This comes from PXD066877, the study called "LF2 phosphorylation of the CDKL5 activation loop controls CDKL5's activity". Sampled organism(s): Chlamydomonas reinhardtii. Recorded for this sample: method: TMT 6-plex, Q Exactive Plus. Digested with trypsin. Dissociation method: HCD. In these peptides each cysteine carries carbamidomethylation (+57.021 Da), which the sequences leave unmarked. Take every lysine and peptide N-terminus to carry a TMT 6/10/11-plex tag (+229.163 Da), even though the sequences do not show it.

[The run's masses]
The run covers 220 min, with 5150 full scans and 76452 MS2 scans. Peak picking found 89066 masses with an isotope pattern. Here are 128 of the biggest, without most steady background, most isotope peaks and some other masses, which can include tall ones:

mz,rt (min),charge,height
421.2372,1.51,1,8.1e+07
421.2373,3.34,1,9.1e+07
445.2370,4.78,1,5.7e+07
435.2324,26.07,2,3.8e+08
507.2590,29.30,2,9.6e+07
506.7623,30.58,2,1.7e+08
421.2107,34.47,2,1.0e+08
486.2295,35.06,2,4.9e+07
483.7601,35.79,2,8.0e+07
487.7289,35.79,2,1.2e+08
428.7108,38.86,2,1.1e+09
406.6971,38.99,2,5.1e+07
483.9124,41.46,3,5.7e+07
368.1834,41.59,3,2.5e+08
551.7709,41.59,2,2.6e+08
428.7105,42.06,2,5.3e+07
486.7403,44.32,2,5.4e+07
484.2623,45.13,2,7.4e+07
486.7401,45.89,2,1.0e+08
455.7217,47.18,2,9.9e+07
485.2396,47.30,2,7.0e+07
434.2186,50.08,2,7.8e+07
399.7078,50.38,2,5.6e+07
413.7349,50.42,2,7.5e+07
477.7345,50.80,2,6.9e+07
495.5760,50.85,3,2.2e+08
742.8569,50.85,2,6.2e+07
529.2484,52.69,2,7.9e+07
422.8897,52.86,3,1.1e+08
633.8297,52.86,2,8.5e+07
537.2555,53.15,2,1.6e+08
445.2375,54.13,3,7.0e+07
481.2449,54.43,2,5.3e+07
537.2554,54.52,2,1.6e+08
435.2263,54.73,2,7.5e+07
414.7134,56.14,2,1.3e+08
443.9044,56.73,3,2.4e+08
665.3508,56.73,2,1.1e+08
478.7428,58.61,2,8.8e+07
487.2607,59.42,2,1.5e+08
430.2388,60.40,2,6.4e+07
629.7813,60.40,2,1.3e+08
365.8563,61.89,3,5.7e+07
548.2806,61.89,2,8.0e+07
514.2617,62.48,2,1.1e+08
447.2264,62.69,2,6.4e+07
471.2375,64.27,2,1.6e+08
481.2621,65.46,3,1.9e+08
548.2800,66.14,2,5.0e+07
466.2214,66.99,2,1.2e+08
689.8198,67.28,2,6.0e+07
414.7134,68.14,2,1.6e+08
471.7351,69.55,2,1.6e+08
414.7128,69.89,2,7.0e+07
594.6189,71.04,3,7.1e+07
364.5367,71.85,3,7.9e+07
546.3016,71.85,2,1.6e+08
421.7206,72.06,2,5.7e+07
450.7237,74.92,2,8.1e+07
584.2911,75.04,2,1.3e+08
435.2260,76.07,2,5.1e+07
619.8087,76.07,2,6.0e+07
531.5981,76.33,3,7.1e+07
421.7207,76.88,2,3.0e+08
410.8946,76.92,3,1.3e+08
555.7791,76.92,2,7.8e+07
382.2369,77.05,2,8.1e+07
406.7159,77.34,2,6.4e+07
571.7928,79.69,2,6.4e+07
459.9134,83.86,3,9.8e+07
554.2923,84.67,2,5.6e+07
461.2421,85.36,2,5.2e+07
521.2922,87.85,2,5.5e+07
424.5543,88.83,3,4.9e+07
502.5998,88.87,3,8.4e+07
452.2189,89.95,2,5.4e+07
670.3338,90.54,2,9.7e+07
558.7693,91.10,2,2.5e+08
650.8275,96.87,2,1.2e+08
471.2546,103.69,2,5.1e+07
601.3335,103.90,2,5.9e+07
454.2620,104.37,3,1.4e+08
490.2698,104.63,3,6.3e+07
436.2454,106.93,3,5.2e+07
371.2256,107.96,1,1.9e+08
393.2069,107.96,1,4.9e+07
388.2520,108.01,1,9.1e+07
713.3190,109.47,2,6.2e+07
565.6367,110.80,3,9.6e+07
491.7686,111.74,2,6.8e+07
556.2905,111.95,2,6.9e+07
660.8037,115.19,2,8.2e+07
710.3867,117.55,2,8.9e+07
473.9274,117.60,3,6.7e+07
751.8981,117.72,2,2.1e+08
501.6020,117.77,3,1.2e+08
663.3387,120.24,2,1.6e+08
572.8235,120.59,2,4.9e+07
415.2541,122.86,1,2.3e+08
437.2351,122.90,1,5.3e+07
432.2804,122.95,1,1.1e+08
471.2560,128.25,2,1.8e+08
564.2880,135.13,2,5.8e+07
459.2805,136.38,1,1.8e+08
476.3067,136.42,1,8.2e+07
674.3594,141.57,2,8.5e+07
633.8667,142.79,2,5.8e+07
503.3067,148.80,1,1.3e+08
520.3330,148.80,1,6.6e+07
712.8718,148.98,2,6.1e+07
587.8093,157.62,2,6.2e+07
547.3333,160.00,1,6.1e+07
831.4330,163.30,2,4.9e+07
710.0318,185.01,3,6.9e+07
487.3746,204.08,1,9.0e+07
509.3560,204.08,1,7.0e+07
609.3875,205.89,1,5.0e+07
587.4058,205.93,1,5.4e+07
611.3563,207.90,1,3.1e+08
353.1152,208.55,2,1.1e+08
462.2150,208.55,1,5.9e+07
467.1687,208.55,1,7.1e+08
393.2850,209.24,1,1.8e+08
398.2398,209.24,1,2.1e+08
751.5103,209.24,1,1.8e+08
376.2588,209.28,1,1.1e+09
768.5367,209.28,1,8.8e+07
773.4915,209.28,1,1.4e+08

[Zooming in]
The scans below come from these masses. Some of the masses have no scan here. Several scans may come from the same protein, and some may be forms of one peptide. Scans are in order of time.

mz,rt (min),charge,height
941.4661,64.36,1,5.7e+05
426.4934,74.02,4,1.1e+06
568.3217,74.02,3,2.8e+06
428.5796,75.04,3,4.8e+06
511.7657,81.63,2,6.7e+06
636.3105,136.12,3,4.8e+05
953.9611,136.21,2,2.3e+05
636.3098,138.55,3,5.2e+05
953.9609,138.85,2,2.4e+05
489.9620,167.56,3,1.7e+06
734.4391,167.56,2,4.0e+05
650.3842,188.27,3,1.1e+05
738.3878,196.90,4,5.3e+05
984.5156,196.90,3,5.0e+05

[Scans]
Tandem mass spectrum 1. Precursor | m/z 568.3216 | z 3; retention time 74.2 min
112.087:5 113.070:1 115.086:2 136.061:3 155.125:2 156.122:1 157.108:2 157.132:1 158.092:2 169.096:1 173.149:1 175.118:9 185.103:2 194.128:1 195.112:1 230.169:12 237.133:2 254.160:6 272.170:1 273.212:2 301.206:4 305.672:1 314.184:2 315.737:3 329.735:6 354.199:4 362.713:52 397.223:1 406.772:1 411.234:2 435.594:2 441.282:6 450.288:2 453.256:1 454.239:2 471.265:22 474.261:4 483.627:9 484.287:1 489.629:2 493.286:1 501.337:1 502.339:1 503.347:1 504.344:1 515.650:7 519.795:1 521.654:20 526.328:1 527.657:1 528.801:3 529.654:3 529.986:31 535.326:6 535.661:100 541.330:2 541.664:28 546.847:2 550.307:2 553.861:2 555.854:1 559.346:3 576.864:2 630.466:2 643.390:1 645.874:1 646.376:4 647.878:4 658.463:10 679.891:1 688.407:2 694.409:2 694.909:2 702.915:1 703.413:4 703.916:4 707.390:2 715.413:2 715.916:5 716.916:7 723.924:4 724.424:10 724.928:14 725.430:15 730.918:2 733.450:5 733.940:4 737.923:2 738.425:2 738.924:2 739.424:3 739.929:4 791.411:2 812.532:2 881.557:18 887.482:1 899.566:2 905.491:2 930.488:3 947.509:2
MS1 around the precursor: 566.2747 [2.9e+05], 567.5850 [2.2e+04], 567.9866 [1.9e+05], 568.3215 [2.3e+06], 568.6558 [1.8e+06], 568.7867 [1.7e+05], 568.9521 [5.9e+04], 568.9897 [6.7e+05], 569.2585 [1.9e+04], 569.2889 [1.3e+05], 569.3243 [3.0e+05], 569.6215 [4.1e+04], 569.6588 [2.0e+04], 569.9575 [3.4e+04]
Labelled peaks: 175.118 [y1 +R], 471.265 [y5], 314.184 [y6²⁺ +R], 724.424 [y7 +P], 362.713 [y7²⁺], 301.206 [b1 +A], 658.463 [b2 +K], 329.735 [b2²⁺], 812.532 [b4 +PG], 406.772 [b4²⁺], 157.108 [y1-H2O], 158.092 [y1-NH3], 454.239 [y5-NH3], 305.672 [y6-NH3²⁺], 707.390 [y7-NH3], 354.199 [y7-NH3²⁺], 397.223 [y8-H3PO4²⁺], 947.509 [y10-H3PO4], 474.261 [y10-H3PO4²⁺], 881.557 [b5-H3PO4], 441.282 [b5-H3PO4²⁺], 273.212 [a1], 630.466 [a2], 535.661 [precursor-H3PO4³⁺], 169.096 [internal PA], 254.160 [internal PR], 493.286 [internal PRPAA], 550.307 [internal PRPAAG], 112.087 [imm. R-NH3], 230.169 [tag ion]
Assignment: AKPGS(ph)PRPAAGR, 99%

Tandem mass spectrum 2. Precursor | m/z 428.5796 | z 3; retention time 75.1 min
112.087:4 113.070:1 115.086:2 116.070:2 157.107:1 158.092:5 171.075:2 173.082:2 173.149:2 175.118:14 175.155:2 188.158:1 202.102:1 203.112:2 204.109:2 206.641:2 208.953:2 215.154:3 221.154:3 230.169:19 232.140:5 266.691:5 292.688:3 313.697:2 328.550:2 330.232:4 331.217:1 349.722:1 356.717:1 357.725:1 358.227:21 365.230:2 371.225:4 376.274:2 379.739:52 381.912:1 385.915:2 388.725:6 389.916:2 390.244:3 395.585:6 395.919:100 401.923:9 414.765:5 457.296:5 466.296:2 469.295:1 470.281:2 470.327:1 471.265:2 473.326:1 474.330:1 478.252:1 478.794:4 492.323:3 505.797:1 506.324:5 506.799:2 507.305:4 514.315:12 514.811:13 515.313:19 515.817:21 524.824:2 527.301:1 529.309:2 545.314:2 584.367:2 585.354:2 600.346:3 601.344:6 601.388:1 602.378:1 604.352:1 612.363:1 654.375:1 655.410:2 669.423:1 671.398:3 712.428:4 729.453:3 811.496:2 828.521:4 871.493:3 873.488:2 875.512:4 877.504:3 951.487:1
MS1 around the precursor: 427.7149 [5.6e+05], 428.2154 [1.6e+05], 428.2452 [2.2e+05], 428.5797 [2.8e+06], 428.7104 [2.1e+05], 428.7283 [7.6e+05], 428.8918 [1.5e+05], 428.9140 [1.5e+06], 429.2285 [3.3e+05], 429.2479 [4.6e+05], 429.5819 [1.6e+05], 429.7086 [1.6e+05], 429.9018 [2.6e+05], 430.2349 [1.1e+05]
Labelled peaks: 175.118 [y1 +R], 266.691 [y2²⁺ +K], 358.227 [b1 +Q], 457.296 [b2 +V], 514.315 [b3 +G], 585.354 [b4 +A], 157.107 [y1-H2O], 158.092 [y1-NH3], 729.453 [y5-H3PO4], 365.230 [y5-H3PO4²⁺], 828.521 [y6-H3PO4], 414.765 [y6-H3PO4²⁺], 654.375 [b5-H3PO4], 506.324 [b6-H3PO4²⁺], 330.232 [a1], 395.919 [precursor-H3PO4³⁺], 112.087 [imm. R-NH3], 230.169 [tag ion]
Assignment: QVGAS(ph)KR, 90%

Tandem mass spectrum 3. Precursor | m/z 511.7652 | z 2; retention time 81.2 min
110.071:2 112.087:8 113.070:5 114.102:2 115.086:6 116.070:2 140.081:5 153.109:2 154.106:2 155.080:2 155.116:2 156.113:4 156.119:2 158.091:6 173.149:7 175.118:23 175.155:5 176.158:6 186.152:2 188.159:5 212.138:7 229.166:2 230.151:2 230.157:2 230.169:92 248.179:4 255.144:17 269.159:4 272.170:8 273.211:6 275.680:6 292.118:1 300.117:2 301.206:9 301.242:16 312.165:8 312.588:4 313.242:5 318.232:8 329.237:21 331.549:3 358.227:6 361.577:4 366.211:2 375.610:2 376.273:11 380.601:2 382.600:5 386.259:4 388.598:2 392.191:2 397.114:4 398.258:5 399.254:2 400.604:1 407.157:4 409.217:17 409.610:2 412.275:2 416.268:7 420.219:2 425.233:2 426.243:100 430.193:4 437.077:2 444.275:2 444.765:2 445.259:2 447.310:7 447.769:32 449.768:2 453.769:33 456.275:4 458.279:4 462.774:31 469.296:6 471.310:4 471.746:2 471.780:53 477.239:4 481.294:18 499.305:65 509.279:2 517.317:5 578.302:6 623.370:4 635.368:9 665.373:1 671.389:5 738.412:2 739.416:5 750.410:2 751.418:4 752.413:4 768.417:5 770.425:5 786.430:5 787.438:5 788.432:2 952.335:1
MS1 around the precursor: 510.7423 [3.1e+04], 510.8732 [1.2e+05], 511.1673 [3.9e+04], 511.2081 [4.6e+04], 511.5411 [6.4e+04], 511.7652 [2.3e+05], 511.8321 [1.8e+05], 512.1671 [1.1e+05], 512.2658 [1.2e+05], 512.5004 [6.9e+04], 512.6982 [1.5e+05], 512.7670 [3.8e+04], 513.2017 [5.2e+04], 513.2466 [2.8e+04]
Labelled peaks: 175.118 [y1 +R], 272.170 [y2 +P], 426.243 [y4 +PG], 329.237 [b1 +V], 416.268 [b2 +S], 158.091 [y1-NH3], 255.144 [y2-NH3], 312.165 [y3-NH3], 409.217 [y4-NH3], 509.279 [y5-H3PO4], 398.258 [b2-H2O], 499.305 [b3-H3PO4], 301.242 [a1], 462.774 [precursor-H3PO4²⁺], 112.087 [imm. R-NH3], 230.169 [tag ion]
Assignment: VST(ph)PGPR, 75% / VS(ph)TPGPR, 20%

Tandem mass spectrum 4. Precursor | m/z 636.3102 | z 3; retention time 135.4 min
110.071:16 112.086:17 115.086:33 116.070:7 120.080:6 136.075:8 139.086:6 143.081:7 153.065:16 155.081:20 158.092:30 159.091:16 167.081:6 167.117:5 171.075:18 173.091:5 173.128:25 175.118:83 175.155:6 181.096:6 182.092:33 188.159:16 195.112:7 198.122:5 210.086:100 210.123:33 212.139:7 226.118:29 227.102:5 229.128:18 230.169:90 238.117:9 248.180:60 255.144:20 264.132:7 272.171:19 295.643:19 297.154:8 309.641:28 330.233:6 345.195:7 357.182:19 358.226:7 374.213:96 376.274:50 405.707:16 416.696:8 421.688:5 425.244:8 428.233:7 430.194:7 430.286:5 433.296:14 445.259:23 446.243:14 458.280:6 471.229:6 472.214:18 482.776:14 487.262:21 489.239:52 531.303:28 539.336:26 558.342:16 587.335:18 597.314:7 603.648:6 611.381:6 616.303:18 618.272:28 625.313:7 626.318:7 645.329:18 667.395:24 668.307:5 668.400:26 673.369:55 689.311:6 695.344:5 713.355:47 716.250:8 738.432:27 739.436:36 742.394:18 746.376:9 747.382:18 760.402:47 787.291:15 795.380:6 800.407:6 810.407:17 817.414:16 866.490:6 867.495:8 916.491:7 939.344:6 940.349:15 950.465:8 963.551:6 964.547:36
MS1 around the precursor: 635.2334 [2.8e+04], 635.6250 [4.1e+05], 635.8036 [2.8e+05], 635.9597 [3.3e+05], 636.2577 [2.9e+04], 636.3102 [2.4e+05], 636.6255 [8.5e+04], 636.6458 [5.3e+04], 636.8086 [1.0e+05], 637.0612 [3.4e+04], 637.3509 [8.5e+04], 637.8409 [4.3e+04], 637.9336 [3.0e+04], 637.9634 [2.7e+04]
Labelled peaks: 175.118 [y1 +R], 272.171 [y2 +P], 487.262 [y5 +AGS], 616.303 [y6 +E], 713.355 [y7 +P], 357.182 [y7²⁺], 810.407 [y8 +P], 405.707 [y8²⁺], 358.226 [b1 +Q], 445.259 [b2 +S], 558.342 [b3 +I], 673.369 [b4 +D], 760.402 [b5 +S], 916.491 [b7 +VG], 158.092 [y1-NH3], 255.144 [y2-NH3], 695.344 [y7-H2O], 950.465 [y10-H3PO4], 428.233 [b2-NH3], 742.394 [b5-H2O], 330.233 [a1], 603.648 [precursor-H3PO4³⁺], 112.086 [imm. R-NH3], 230.169 [tag ion]
Assignment: QSIDSVGT(ph)PPEAGSPR, 99%

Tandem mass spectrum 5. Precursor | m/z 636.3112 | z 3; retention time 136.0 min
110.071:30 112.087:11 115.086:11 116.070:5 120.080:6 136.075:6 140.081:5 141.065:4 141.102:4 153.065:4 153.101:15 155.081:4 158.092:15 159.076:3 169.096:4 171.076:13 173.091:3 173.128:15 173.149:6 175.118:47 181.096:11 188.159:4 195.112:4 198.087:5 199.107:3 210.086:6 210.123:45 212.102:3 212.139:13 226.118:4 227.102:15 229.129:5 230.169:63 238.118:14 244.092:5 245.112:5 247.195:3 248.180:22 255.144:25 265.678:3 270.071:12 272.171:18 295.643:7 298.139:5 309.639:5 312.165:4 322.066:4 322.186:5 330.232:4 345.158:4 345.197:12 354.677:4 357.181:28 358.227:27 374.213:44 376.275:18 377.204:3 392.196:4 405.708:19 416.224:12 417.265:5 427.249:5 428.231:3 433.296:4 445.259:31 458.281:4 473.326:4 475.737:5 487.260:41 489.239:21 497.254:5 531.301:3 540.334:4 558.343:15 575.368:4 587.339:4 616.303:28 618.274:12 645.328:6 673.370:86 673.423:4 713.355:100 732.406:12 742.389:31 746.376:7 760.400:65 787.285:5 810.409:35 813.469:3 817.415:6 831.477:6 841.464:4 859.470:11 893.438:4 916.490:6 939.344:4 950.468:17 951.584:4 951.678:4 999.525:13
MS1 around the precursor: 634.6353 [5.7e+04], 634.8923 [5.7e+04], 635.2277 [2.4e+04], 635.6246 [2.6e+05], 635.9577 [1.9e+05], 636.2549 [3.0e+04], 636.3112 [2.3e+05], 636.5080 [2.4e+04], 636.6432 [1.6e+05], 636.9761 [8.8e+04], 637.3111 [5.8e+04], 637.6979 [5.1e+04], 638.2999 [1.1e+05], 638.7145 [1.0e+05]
Same precursor as scan 4. Recurring here: scan 4's y1, y2, y5, y6, y7, y7²⁺, y8 and y8²⁺.
Labelled peaks: 175.118 [y1 +R], 272.171 [y2 +P], 416.224 [y4 +GS], 487.260 [y5 +A], 616.303 [y6 +E], 713.355 [y7 +P], 357.181 [y7²⁺], 810.409 [y8 +P], 405.708 [y8²⁺], 358.227 [b1 +Q], 445.259 [b2 +S], 558.343 [b3 +I], 673.370 [b4 +D], 760.400 [b5 +S], 859.470 [b6 +V], 916.490 [b7 +G], 158.092 [y1-NH3], 255.144 [y2-NH3], 893.438 [y9-H3PO4], 950.468 [y10-H3PO4], 475.737 [y10-H3PO4²⁺], 427.249 [b2-H2O], 428.231 [b2-NH3], 540.334 [b3-H2O], 742.389 [b5-H2O], 841.464 [b6-H2O], 999.525 [b8-H3PO4], 330.232 [a1], 417.265 [a2], 732.406 [a5], 831.477 [a6], 195.112 [internal PP], 199.107 [internal PE-CO], 227.102 [internal PE], 298.139 [internal PEA], 112.087 [imm. R-NH3], 230.169 [tag ion]
Assignment: QSIDSVGT(ph)PPEAGSPR, 99%

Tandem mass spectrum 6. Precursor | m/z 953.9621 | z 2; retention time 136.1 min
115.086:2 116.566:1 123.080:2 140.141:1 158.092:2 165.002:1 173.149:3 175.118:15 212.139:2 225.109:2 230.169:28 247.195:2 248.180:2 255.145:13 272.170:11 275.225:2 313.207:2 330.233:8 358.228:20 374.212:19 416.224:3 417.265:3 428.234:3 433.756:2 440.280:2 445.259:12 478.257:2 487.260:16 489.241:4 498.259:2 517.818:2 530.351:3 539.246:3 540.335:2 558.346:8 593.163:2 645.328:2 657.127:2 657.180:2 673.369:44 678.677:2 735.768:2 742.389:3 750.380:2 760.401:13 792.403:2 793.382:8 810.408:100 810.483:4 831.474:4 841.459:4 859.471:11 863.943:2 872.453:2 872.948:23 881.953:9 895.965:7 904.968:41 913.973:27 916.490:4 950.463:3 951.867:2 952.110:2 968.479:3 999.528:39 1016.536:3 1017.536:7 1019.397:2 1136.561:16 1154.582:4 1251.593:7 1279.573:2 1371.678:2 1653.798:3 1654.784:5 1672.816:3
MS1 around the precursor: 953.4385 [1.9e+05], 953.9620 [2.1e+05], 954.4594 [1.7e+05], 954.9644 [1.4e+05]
The same neutral mass as scan 4, at another charge. Shared peaks include scan 4's b3, b4, b5, b7, y1, y2, y5 and y8.
Labelled peaks: 175.118 [y1 +R], 272.170 [y2 +P], 416.224 [y4 +GS], 487.260 [y5 +A], 810.408 [y8 +PPE], 358.228 [b1 +Q], 445.259 [b2 +S], 558.346 [b3 +I], 673.369 [b4 +D], 760.401 [b5 +S], 859.471 [b6 +V], 916.490 [b7 +G], 158.092 [y1-NH3], 255.145 [y2-NH3], 792.403 [y8-H2O], 793.382 [y8-NH3], 950.463 [y10-H3PO4], 1136.561 [y12-H3PO4], 1251.593 [y13-H3PO4], 428.234 [b2-NH3], 540.335 [b3-H2O], 742.389 [b5-H2O], 841.459 [b6-H2O], 999.528 [b8-H3PO4], 330.233 [a1], 417.265 [a2], 530.351 [a3], 831.474 [a6], 904.968 [precursor-H3PO4²⁺], 539.246 [internal PPEAGS], 230.169 [tag ion]
Assignment: QSIDSVGT(ph)PPEAGSPR, 99%

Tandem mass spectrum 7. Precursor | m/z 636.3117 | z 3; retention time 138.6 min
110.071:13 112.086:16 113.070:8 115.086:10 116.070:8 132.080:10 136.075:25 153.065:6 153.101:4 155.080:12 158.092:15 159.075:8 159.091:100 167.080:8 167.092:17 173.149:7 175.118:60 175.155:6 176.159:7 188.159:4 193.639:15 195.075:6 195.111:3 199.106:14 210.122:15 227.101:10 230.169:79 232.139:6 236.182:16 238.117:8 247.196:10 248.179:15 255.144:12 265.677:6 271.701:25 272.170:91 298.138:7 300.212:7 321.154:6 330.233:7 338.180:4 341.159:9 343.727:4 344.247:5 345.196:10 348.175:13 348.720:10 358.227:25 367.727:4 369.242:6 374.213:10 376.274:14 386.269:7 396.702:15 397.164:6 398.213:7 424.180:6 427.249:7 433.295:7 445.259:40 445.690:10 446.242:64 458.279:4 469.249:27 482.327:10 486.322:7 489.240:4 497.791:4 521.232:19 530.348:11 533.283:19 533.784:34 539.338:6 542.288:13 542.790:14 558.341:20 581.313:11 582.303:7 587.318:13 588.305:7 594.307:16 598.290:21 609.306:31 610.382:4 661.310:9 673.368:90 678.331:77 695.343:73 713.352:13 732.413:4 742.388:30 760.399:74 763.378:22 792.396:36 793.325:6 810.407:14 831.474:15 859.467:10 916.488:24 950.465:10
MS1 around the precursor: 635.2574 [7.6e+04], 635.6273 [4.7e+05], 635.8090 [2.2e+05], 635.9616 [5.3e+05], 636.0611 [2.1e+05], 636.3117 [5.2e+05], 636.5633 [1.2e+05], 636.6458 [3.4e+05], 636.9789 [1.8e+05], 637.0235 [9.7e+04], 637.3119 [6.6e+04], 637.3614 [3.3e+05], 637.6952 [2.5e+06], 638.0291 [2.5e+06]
Same precursor as scan 5, but 3 min later. A modification may sit on another residue here, which would move the fragments between the two sites. Shared peaks include that scan's b2, b3, b4, b5, b6, b7, y1 and y2.
Labelled peaks: 175.118 [y1 +R], 272.170 [y2 +P], 793.325 [y7], 397.164 [y7²⁺], 445.690 [y8²⁺ +P], 358.227 [b1 +Q], 445.259 [b2 +S], 558.341 [b3 +I], 673.368 [b4 +D], 760.399 [b5 +S], 859.467 [b6 +V], 916.488 [b7 +G], 158.092 [y1-NH3], 255.144 [y2-NH3], 398.213 [y4-H3PO4], 469.249 [y5-H3PO4], 598.290 [y6-H3PO4], 695.343 [y7-H3PO4], 348.175 [y7-H3PO4²⁺], 792.396 [y8-H3PO4], 396.702 [y8-H3PO4²⁺], 950.465 [y10-H3PO4], 427.249 [b2-H2O], 742.388 [b5-H2O], 330.233 [a1], 530.348 [a3], 831.474 [a6], 159.075 [internal GT], 195.111 [internal PP], 199.106 [internal TP], 227.101 [internal PE], 298.138 [internal PEA], 112.086 [imm. R-NH3], 230.169 [tag ion]
Assignment: QSIDSVGTPPEAGS(ph)PR, 99%

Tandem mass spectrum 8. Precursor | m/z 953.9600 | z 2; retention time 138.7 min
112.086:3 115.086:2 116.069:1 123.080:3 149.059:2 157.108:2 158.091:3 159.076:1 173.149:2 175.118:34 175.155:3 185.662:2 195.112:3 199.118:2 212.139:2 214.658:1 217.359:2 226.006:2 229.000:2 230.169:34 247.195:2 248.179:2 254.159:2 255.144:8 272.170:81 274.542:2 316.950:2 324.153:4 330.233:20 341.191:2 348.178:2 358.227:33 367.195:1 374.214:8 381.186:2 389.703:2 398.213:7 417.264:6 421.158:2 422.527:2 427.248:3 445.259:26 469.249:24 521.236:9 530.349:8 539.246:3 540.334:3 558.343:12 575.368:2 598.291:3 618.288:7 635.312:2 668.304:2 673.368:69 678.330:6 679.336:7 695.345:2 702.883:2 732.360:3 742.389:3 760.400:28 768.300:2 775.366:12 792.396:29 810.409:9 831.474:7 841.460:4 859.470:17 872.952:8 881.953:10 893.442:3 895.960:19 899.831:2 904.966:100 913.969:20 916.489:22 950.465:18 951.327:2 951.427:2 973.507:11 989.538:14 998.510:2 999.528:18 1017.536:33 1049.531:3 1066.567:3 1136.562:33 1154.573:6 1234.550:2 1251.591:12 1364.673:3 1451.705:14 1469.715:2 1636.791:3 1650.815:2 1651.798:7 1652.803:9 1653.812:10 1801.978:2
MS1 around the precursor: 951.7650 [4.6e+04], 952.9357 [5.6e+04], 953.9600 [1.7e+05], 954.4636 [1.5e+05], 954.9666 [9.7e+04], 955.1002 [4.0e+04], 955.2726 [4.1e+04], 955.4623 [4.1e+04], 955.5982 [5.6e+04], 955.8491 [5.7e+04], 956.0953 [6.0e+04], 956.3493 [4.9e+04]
The same neutral mass as scan 4, in a different charge state, but 3 min later. A modification may sit on another residue here, which would move the fragments between the two sites. The peaks in common include scan 4's b1, b2, b3, b4, b5, b7, y1 and y2.
Labelled peaks: 175.118 [y1 +R], 272.170 [y2 +P], 1234.550 [y12], 358.227 [b1 +Q], 445.259 [b2 +S], 558.343 [b3 +I], 673.368 [b4 +D], 760.400 [b5 +S], 859.470 [b6 +V], 916.489 [b7 +G], 1017.536 [b8 +T], 157.108 [y1-H2O], 158.091 [y1-NH3], 254.159 [y2-H2O], 255.144 [y2-NH3], 341.191 [y3-H3PO4], 421.158 [y3-H2O], 398.213 [y4-H3PO4], 469.249 [y5-H3PO4], 598.291 [y6-H3PO4], 695.345 [y7-H3PO4], 792.396 [y8-H3PO4], 893.442 [y9-H3PO4], 950.465 [y10-H3PO4], 1049.531 [y11-H3PO4], 1136.562 [y12-H3PO4], 1251.591 [y13-H3PO4], 1364.673 [y14-H3PO4], 427.248 [b2-H2O], 540.334 [b3-H2O], 742.389 [b5-H2O], 841.460 [b6-H2O], 999.528 [b8-H2O], 1451.705 [b13-NH3], 330.233 [a1], 417.264 [a2], 530.349 [a3], 831.474 [a6], 989.538 [a8], 904.966 [precursor-H3PO4²⁺], 159.076 [internal GT], 195.112 [internal PP], 324.153 [internal PPE], 112.086 [imm. R-NH3], 230.169 [tag ion]
Assignment: QSIDSVGTPPEAGS(ph)PR, 99%

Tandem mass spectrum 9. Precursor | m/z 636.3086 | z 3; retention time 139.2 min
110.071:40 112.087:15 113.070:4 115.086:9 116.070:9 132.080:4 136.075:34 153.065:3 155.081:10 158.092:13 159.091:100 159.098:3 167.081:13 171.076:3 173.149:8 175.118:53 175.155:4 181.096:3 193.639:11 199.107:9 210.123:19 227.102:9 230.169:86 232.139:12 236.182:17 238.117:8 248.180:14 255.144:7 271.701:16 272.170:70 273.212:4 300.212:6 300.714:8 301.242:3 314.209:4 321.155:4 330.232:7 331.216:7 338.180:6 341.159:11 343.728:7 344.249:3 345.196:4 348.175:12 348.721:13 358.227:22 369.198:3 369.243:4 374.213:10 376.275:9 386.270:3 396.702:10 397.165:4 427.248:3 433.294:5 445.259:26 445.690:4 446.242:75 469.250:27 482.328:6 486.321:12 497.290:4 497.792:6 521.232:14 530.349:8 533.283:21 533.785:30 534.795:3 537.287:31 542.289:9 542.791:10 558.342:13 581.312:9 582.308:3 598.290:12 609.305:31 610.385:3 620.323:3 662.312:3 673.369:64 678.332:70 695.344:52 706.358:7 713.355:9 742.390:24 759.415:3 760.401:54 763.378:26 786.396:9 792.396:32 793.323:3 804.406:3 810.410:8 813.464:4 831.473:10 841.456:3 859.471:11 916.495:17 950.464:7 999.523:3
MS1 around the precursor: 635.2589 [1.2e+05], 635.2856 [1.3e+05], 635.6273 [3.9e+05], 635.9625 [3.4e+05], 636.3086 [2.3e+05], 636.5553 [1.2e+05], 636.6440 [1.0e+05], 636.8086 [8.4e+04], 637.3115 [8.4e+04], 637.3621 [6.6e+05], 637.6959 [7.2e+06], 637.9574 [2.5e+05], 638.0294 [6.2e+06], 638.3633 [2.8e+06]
The same neutral mass as scan 8, at another charge. Recurring here: that scan's b2, b3, b4, b5, b6, b7, y1 and y2.
Labelled peaks: 175.118 [y1 +R], 272.170 [y2 +P], 793.323 [y7], 397.165 [y7²⁺], 445.690 [y8²⁺ +P], 358.227 [b1 +Q], 445.259 [b2 +S], 558.342 [b3 +I], 673.369 [b4 +D], 760.401 [b5 +S], 859.471 [b6 +V], 916.495 [b7 +G], 158.092 [y1-NH3], 255.144 [y2-NH3], 469.250 [y5-H3PO4], 598.290 [y6-H3PO4], 695.344 [y7-H3PO4], 348.175 [y7-H3PO4²⁺], 792.396 [y8-H3PO4], 396.702 [y8-H3PO4²⁺], 950.464 [y10-H3PO4], 427.248 [b2-H2O], 742.390 [b5-H2O], 841.456 [b6-H2O], 999.523 [b8-H2O], 330.232 [a1], 530.349 [a3], 831.473 [a6], 112.087 [imm. R-NH3], 230.169 [tag ion]
Assignment: QSIDSVGTPPEAGS(ph)PR, 99%

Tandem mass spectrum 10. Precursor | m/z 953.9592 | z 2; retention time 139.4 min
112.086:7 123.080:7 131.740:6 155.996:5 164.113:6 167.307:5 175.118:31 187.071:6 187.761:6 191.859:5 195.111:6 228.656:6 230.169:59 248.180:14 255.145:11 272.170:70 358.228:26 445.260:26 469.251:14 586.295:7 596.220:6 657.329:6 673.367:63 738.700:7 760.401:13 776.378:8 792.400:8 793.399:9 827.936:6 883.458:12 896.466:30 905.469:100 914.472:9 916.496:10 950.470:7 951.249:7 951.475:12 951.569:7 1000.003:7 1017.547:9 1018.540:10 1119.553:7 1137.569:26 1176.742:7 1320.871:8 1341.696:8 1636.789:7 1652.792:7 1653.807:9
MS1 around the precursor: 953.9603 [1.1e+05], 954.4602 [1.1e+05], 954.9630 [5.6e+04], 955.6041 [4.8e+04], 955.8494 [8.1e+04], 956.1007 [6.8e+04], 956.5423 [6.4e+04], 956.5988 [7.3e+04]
Same neutral mass as scan 9, in a different charge state and at about the same time. Recurring here: that scan's b1, b2, b4, b5, b7, y1 and y2.
Labelled peaks: 175.118 [y1 +R], 272.170 [y2 +P], 358.228 [b1 +Q], 445.260 [b2 +S], 673.367 [b4 +ID], 760.401 [b5 +S], 916.496 [b7 +VG], 1017.547 [b8 +T], 255.145 [y2-NH3], 469.251 [y5-H3PO4], 792.400 [y8-H3PO4], 950.470 [y10-H3PO4], 112.086 [imm. R-NH3], 230.169 [tag ion]
Assignment: QSIDSVGTPPEAGS(ph)PR, 99%

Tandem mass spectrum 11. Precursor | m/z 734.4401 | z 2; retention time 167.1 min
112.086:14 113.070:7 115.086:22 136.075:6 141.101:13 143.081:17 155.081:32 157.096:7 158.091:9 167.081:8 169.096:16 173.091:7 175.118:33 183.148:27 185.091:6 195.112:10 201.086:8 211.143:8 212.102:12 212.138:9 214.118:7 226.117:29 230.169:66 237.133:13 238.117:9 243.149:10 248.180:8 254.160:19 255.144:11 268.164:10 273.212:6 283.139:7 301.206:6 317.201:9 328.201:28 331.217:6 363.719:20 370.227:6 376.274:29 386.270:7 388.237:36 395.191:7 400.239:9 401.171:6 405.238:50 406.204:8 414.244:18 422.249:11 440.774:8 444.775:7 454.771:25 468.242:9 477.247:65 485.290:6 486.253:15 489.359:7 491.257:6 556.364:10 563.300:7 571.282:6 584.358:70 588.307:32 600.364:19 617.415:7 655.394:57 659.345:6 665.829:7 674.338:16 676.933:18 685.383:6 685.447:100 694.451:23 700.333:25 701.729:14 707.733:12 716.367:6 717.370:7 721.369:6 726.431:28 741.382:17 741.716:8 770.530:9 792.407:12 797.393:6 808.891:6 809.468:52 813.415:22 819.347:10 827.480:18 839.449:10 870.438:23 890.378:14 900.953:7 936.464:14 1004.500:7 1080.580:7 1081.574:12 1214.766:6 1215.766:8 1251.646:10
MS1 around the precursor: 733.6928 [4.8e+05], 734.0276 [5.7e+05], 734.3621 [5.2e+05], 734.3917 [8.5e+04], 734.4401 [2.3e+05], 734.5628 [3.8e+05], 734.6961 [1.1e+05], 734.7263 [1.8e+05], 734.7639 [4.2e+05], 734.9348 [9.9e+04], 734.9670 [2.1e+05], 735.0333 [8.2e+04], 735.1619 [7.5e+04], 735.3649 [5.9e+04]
Labelled peaks: 376.274 [y1 +K], 489.359 [y2 +L], 386.270 [b1 +R], 600.364 [b3 +VD], 770.530 [y5-H3PO4], 685.447 [precursor-H3PO4²⁺], 112.086 [imm. R-NH3], 230.169 [tag ion]
Assignment: RVDS(ph)VLLK, 90%

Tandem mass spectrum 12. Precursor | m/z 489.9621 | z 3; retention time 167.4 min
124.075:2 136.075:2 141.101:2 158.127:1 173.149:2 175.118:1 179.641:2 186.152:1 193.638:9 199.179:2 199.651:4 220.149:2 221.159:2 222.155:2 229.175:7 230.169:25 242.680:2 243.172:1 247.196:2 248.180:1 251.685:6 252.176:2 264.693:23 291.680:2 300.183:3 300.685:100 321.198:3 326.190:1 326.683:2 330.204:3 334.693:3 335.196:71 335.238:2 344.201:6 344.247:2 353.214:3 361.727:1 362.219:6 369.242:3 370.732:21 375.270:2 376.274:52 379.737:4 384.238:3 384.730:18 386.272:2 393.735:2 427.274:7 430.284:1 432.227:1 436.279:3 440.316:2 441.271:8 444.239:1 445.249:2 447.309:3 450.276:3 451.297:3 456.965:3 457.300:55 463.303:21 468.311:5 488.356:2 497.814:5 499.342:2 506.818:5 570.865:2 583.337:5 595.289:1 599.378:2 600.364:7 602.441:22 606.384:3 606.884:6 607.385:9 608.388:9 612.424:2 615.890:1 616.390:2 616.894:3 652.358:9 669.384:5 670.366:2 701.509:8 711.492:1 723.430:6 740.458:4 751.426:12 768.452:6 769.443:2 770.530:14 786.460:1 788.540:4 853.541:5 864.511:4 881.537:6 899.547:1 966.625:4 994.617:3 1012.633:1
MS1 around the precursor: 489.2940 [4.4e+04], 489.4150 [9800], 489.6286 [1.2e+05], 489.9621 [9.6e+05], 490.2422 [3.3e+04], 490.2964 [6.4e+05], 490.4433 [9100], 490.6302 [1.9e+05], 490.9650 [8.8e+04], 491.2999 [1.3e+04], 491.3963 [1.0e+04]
Same neutral mass as scan 11, in a different charge state and at about the same time. Shared peaks include scan 11's b1, b3 and y1.
Labelled peaks: 376.274 [y1 +K], 602.441 [y3 +LL], 701.509 [y4 +V], 386.272 [b1 +R], 193.638 [b1²⁺], 243.172 [b2²⁺ +V], 600.364 [b3 +D], 300.685 [b3²⁺], 770.530 [y5-H3PO4], 468.311 [b2-NH3], 583.337 [b3-NH3], 291.680 [b3-H2O²⁺], 669.384 [b4-H3PO4], 335.196 [b4-H3PO4²⁺], 768.452 [b5-H3PO4], 384.730 [b5-H3PO4²⁺], 881.537 [b6-H3PO4], 441.271 [b6-H3PO4²⁺], 994.617 [b7-H3PO4], 497.814 [b7-H3PO4²⁺], 457.300 [precursor-H3PO4³⁺], 230.169 [tag ion]
Assignment: RVDS(ph)VLLK, 99%

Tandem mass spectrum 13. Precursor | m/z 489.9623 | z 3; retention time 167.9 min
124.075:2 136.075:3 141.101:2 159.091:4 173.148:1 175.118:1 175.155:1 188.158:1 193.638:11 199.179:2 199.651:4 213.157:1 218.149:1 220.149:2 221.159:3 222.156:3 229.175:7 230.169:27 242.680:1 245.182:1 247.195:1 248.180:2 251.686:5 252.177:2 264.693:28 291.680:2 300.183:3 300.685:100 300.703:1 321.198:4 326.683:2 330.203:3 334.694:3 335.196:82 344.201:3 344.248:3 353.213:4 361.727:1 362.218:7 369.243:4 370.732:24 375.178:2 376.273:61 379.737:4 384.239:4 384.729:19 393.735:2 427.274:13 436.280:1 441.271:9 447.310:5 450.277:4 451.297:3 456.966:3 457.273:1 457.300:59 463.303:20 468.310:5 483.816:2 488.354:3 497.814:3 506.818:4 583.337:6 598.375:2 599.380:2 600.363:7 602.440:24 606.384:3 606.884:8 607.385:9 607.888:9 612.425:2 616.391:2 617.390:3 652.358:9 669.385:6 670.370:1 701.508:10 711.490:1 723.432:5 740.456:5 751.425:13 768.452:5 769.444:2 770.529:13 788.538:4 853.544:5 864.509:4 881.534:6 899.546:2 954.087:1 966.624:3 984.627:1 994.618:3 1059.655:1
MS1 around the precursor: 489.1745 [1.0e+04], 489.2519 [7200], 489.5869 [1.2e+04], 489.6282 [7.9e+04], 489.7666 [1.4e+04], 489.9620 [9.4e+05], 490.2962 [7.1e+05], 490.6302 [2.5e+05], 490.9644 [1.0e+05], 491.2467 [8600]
Same precursor as scan 12. Recurring here: that scan's b1²⁺, b3, b3²⁺, y1, y3 and y4.
Labelled peaks: 376.273 [y1 +K], 245.182 [y2²⁺ +L], 602.440 [y3 +L], 701.508 [y4 +V], 193.638 [b1²⁺ +R], 600.363 [b3 +VD], 300.685 [b3²⁺], 770.529 [y5-H3PO4], 984.627 [y7-H3PO4], 468.310 [b2-NH3], 583.337 [b3-NH3], 291.680 [b3-H2O²⁺], 669.385 [b4-H3PO4], 335.196 [b4-H3PO4²⁺], 375.178 [b4-H2O²⁺], 768.452 [b5-H3PO4], 384.729 [b5-H3PO4²⁺], 881.534 [b6-H3PO4], 441.271 [b6-H3PO4²⁺], 994.618 [b7-H3PO4], 497.814 [b7-H3PO4²⁺], 457.300 [precursor-H3PO4³⁺], 213.157 [internal VL], 230.169 [tag ion]
Assignment: RVDS(ph)VLLK, 99%

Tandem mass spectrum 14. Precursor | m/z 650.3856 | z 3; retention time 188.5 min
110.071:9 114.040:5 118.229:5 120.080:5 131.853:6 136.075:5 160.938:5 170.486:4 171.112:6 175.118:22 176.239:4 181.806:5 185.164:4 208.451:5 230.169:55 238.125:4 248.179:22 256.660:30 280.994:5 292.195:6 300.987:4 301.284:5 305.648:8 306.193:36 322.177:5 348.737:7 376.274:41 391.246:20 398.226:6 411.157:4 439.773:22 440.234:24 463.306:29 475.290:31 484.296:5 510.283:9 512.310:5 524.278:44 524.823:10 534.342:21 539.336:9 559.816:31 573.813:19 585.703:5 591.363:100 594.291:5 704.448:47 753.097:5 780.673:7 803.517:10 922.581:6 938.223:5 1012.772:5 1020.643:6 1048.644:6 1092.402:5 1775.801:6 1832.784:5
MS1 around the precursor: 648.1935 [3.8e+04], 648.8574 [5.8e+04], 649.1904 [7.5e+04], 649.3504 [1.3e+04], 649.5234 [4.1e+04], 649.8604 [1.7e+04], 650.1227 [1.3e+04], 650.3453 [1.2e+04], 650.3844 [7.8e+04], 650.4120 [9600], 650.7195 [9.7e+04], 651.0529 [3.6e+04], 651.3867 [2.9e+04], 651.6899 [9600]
Labelled peaks: 376.274 [y1 +K], 463.306 [y2 +S], 534.342 [y3 +A], 591.363 [y4 +G], 704.448 [y5 +I], 803.517 [y6 +V], 305.648 [b3²⁺ +RGS(ph)], 440.234 [b6²⁺ +VLG], 524.278 [b8²⁺ +PA], 573.813 [b9²⁺ +V], 512.310 [b3-H3PO4], 256.660 [b3-H3PO4²⁺], 306.193 [b4-H3PO4²⁺], 391.246 [b6-H3PO4²⁺], 439.773 [b7-H3PO4²⁺], 475.290 [b8-H3PO4²⁺], 1048.644 [b9-H3PO4], 524.823 [b9-H3PO4²⁺], 171.112 [internal LG], 230.169 [tag ion]
Assignment: RGS(ph)VLGPAVVIGASK, 99%

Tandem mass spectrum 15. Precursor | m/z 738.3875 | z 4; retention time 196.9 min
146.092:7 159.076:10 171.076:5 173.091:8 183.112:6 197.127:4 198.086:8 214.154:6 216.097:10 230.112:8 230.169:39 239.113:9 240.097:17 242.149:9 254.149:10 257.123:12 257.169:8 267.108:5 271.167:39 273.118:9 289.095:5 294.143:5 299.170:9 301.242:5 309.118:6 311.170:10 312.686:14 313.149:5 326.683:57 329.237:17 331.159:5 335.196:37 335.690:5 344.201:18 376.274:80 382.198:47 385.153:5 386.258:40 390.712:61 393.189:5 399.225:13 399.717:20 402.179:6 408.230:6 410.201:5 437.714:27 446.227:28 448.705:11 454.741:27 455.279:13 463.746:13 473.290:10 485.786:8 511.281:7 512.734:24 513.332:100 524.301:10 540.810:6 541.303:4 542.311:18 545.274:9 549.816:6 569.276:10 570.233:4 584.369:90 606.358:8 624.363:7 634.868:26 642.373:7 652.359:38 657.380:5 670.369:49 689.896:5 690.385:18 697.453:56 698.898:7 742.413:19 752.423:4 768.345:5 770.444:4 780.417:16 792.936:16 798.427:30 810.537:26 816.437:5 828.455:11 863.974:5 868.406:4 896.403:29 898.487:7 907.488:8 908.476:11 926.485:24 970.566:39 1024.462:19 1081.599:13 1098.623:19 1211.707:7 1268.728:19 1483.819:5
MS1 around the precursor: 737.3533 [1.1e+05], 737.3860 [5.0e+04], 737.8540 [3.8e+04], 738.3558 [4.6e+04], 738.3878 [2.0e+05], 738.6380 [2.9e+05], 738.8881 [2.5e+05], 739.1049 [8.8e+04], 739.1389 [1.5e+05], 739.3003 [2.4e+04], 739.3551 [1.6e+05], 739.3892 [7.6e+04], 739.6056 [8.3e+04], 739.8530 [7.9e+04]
Labelled peaks: 376.274 [y1 +K], 513.332 [y2 +H], 257.169 [y2²⁺], 584.369 [y3 +A], 697.453 [y4 +L], 810.537 [y5 +L], 970.566 [y6 +C], 485.786 [y6²⁺], 1098.623 [y7 +Q], 549.816 [y7²⁺], 1211.707 [y8 +L], 606.358 [y8²⁺], 1268.728 [y9 +G], 634.868 [y9²⁺], 698.898 [y10²⁺ +Q], 1483.819 [y11 +S], 742.413 [y11²⁺], 792.936 [y12²⁺ +T], 828.455 [y13²⁺ +A], 863.974 [y14²⁺ +A], 907.488 [y15²⁺ +S], 329.237 [b1 +V], 386.258 [b2 +G], 473.290 [b3 +S], 768.345 [b5 +S(ph)Q], 896.403 [b6 +Q], 1024.462 [b7 +Q], 1081.599 [y7-NH3], 541.303 [y7-NH3²⁺], 690.385 [y10-NH3²⁺], 898.487 [y15-H2O²⁺], 455.279 [b3-H2O], 542.311 [b4-H3PO4], 670.369 [b5-H3PO4], 798.427 [b6-H3PO4], 926.485 [b7-H3PO4], 301.242 [a1], 868.406 [a6], 159.076 [internal SA], 173.091 [internal AT], 198.086 [internal SQ-H2O], 214.154 [internal QL-CO], 216.097 [internal SQ], 230.112 [internal SAA], 242.149 [internal QL], 257.123 [internal QQ], 273.118 [internal SQG], 289.095 [internal QC], 299.170 [internal QGL], 331.159 [internal SAAT], 402.179 [internal LQC], 230.169 [tag ion]
Assignment: VGSS(ph)QQQLSAATSQGLQCLLAHK, 85% / VGS(ph)SQQQLSAATSQGLQCLLAHK, 10%

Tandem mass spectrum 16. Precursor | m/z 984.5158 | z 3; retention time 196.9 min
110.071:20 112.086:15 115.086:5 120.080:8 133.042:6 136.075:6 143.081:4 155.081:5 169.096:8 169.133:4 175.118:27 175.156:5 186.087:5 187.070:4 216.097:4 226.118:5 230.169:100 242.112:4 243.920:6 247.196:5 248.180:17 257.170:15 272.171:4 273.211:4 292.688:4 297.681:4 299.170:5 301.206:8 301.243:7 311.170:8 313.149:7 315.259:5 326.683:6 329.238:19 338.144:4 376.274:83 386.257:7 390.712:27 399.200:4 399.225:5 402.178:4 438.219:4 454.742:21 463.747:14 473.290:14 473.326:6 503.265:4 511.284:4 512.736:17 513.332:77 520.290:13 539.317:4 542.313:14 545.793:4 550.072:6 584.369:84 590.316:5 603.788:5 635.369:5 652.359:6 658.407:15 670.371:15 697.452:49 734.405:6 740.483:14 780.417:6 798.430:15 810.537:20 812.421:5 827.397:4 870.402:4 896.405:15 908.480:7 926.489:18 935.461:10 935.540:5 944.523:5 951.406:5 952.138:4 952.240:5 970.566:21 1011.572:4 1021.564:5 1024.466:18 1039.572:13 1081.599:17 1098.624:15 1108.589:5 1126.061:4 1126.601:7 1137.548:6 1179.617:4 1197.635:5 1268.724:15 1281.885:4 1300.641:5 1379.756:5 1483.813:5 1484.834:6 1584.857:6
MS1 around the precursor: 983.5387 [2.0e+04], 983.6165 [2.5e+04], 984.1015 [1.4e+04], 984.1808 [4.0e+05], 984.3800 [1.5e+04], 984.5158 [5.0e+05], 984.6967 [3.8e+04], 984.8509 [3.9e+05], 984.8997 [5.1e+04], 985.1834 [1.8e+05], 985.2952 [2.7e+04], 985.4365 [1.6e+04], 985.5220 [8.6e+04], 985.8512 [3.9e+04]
Labelled peaks: 376.274 [y1 +K], 513.332 [y2 +H], 257.170 [y2²⁺], 584.369 [y3 +A], 292.688 [y3²⁺], 697.452 [y4 +L], 810.537 [y5 +L], 970.566 [y6 +C], 1098.624 [y7 +Q], 1268.724 [y9 +GL], 1483.813 [y11 +SQ], 1584.857 [y12 +T], 329.238 [b1 +V], 386.257 [b2 +G], 473.290 [b3 +S], 896.405 [b6 +S(ph)QQ], 1024.466 [b7 +Q], 1137.548 [b8 +L], 1081.599 [y7-NH3], 1379.756 [y10-NH3], 542.313 [b4-H3PO4], 670.371 [b5-H3PO4], 798.430 [b6-H3PO4], 926.489 [b7-H3PO4], 1039.572 [b8-H3PO4], 1126.601 [b9-H3PO4], 1197.635 [b10-H3PO4], 301.243 [a1], 115.086 [internal AA-CO], 143.081 [internal AA], 186.087 [internal QG], 216.097 [internal SQ], 299.170 [internal QGL], 402.178 [internal LQC], 110.071 [imm. H], 133.042 [imm. C(cam)], 230.169 [tag ion]
Assignment: VGSS(ph)QQQLSAATSQGLQCLLAHK selected as M+1, 98%

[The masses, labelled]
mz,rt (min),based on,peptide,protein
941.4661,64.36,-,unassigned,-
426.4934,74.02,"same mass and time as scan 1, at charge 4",AKPGS(ph)PRPAAGR,TmcB/TmcC TPR repeats domain-containing protein (A0A2K3E4W9)
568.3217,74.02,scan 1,AKPGS(ph)PRPAAGR,TmcB/TmcC TPR repeats domain-containing protein (A0A2K3E4W9)
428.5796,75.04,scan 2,QVGAS(ph)KR,TmcB/TmcC TPR repeats domain-containing protein (A0A2K3E4W9)
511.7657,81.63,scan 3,VST(ph)PGPR (site uncertain),TmcB/TmcC TPR repeats domain-containing protein (A0A2K3E4W9)
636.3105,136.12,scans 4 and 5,QSIDSVGT(ph)PPEAGSPR,TmcB/TmcC TPR repeats domain-containing protein (A0A2K3E4W9)
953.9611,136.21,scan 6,QSIDSVGT(ph)PPEAGSPR,TmcB/TmcC TPR repeats domain-containing protein (A0A2K3E4W9)
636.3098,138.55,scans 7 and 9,QSIDSVGTPPEAGS(ph)PR,TmcB/TmcC TPR repeats domain-containing protein (A0A2K3E4W9)
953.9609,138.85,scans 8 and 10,QSIDSVGTPPEAGS(ph)PR,TmcB/TmcC TPR repeats domain-containing protein (A0A2K3E4W9)
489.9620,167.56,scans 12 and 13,RVDS(ph)VLLK,TmcB/TmcC TPR repeats domain-containing protein (A0A2K3E4W9)
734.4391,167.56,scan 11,RVDS(ph)VLLK,TmcB/TmcC TPR repeats domain-containing protein (A0A2K3E4W9)
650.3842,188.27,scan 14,RGS(ph)VLGPAVVIGASK,TmcB/TmcC TPR repeats domain-containing protein (A0A2K3E4W9)
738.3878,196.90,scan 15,VGSS(ph)QQQLSAATSQGLQCLLAHK (site uncertain),TmcB/TmcC TPR repeats domain-containing protein (A0A2K3E4W9)
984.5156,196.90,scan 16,VGSS(ph)QQQLSAATSQGLQCLLAHK selected as M+1,TmcB/TmcC TPR repeats domain-containing protein (A0A2K3E4W9)

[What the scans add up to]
- Scans 1, 2, 3, 4, 5, 6, 7, 8, 9, 10, 11, 12, 13, 14, 15 and 16: 7 peptides of TmcB/TmcC TPR repeats domain-containing protein (CHLRE_01g004157v5, A0A2K3E4W9). These scans cover residues 836-858, 1103-1109, 1137-1151, 1342-1348, 1383-1406 and 1553-1564 of its 2562 residues.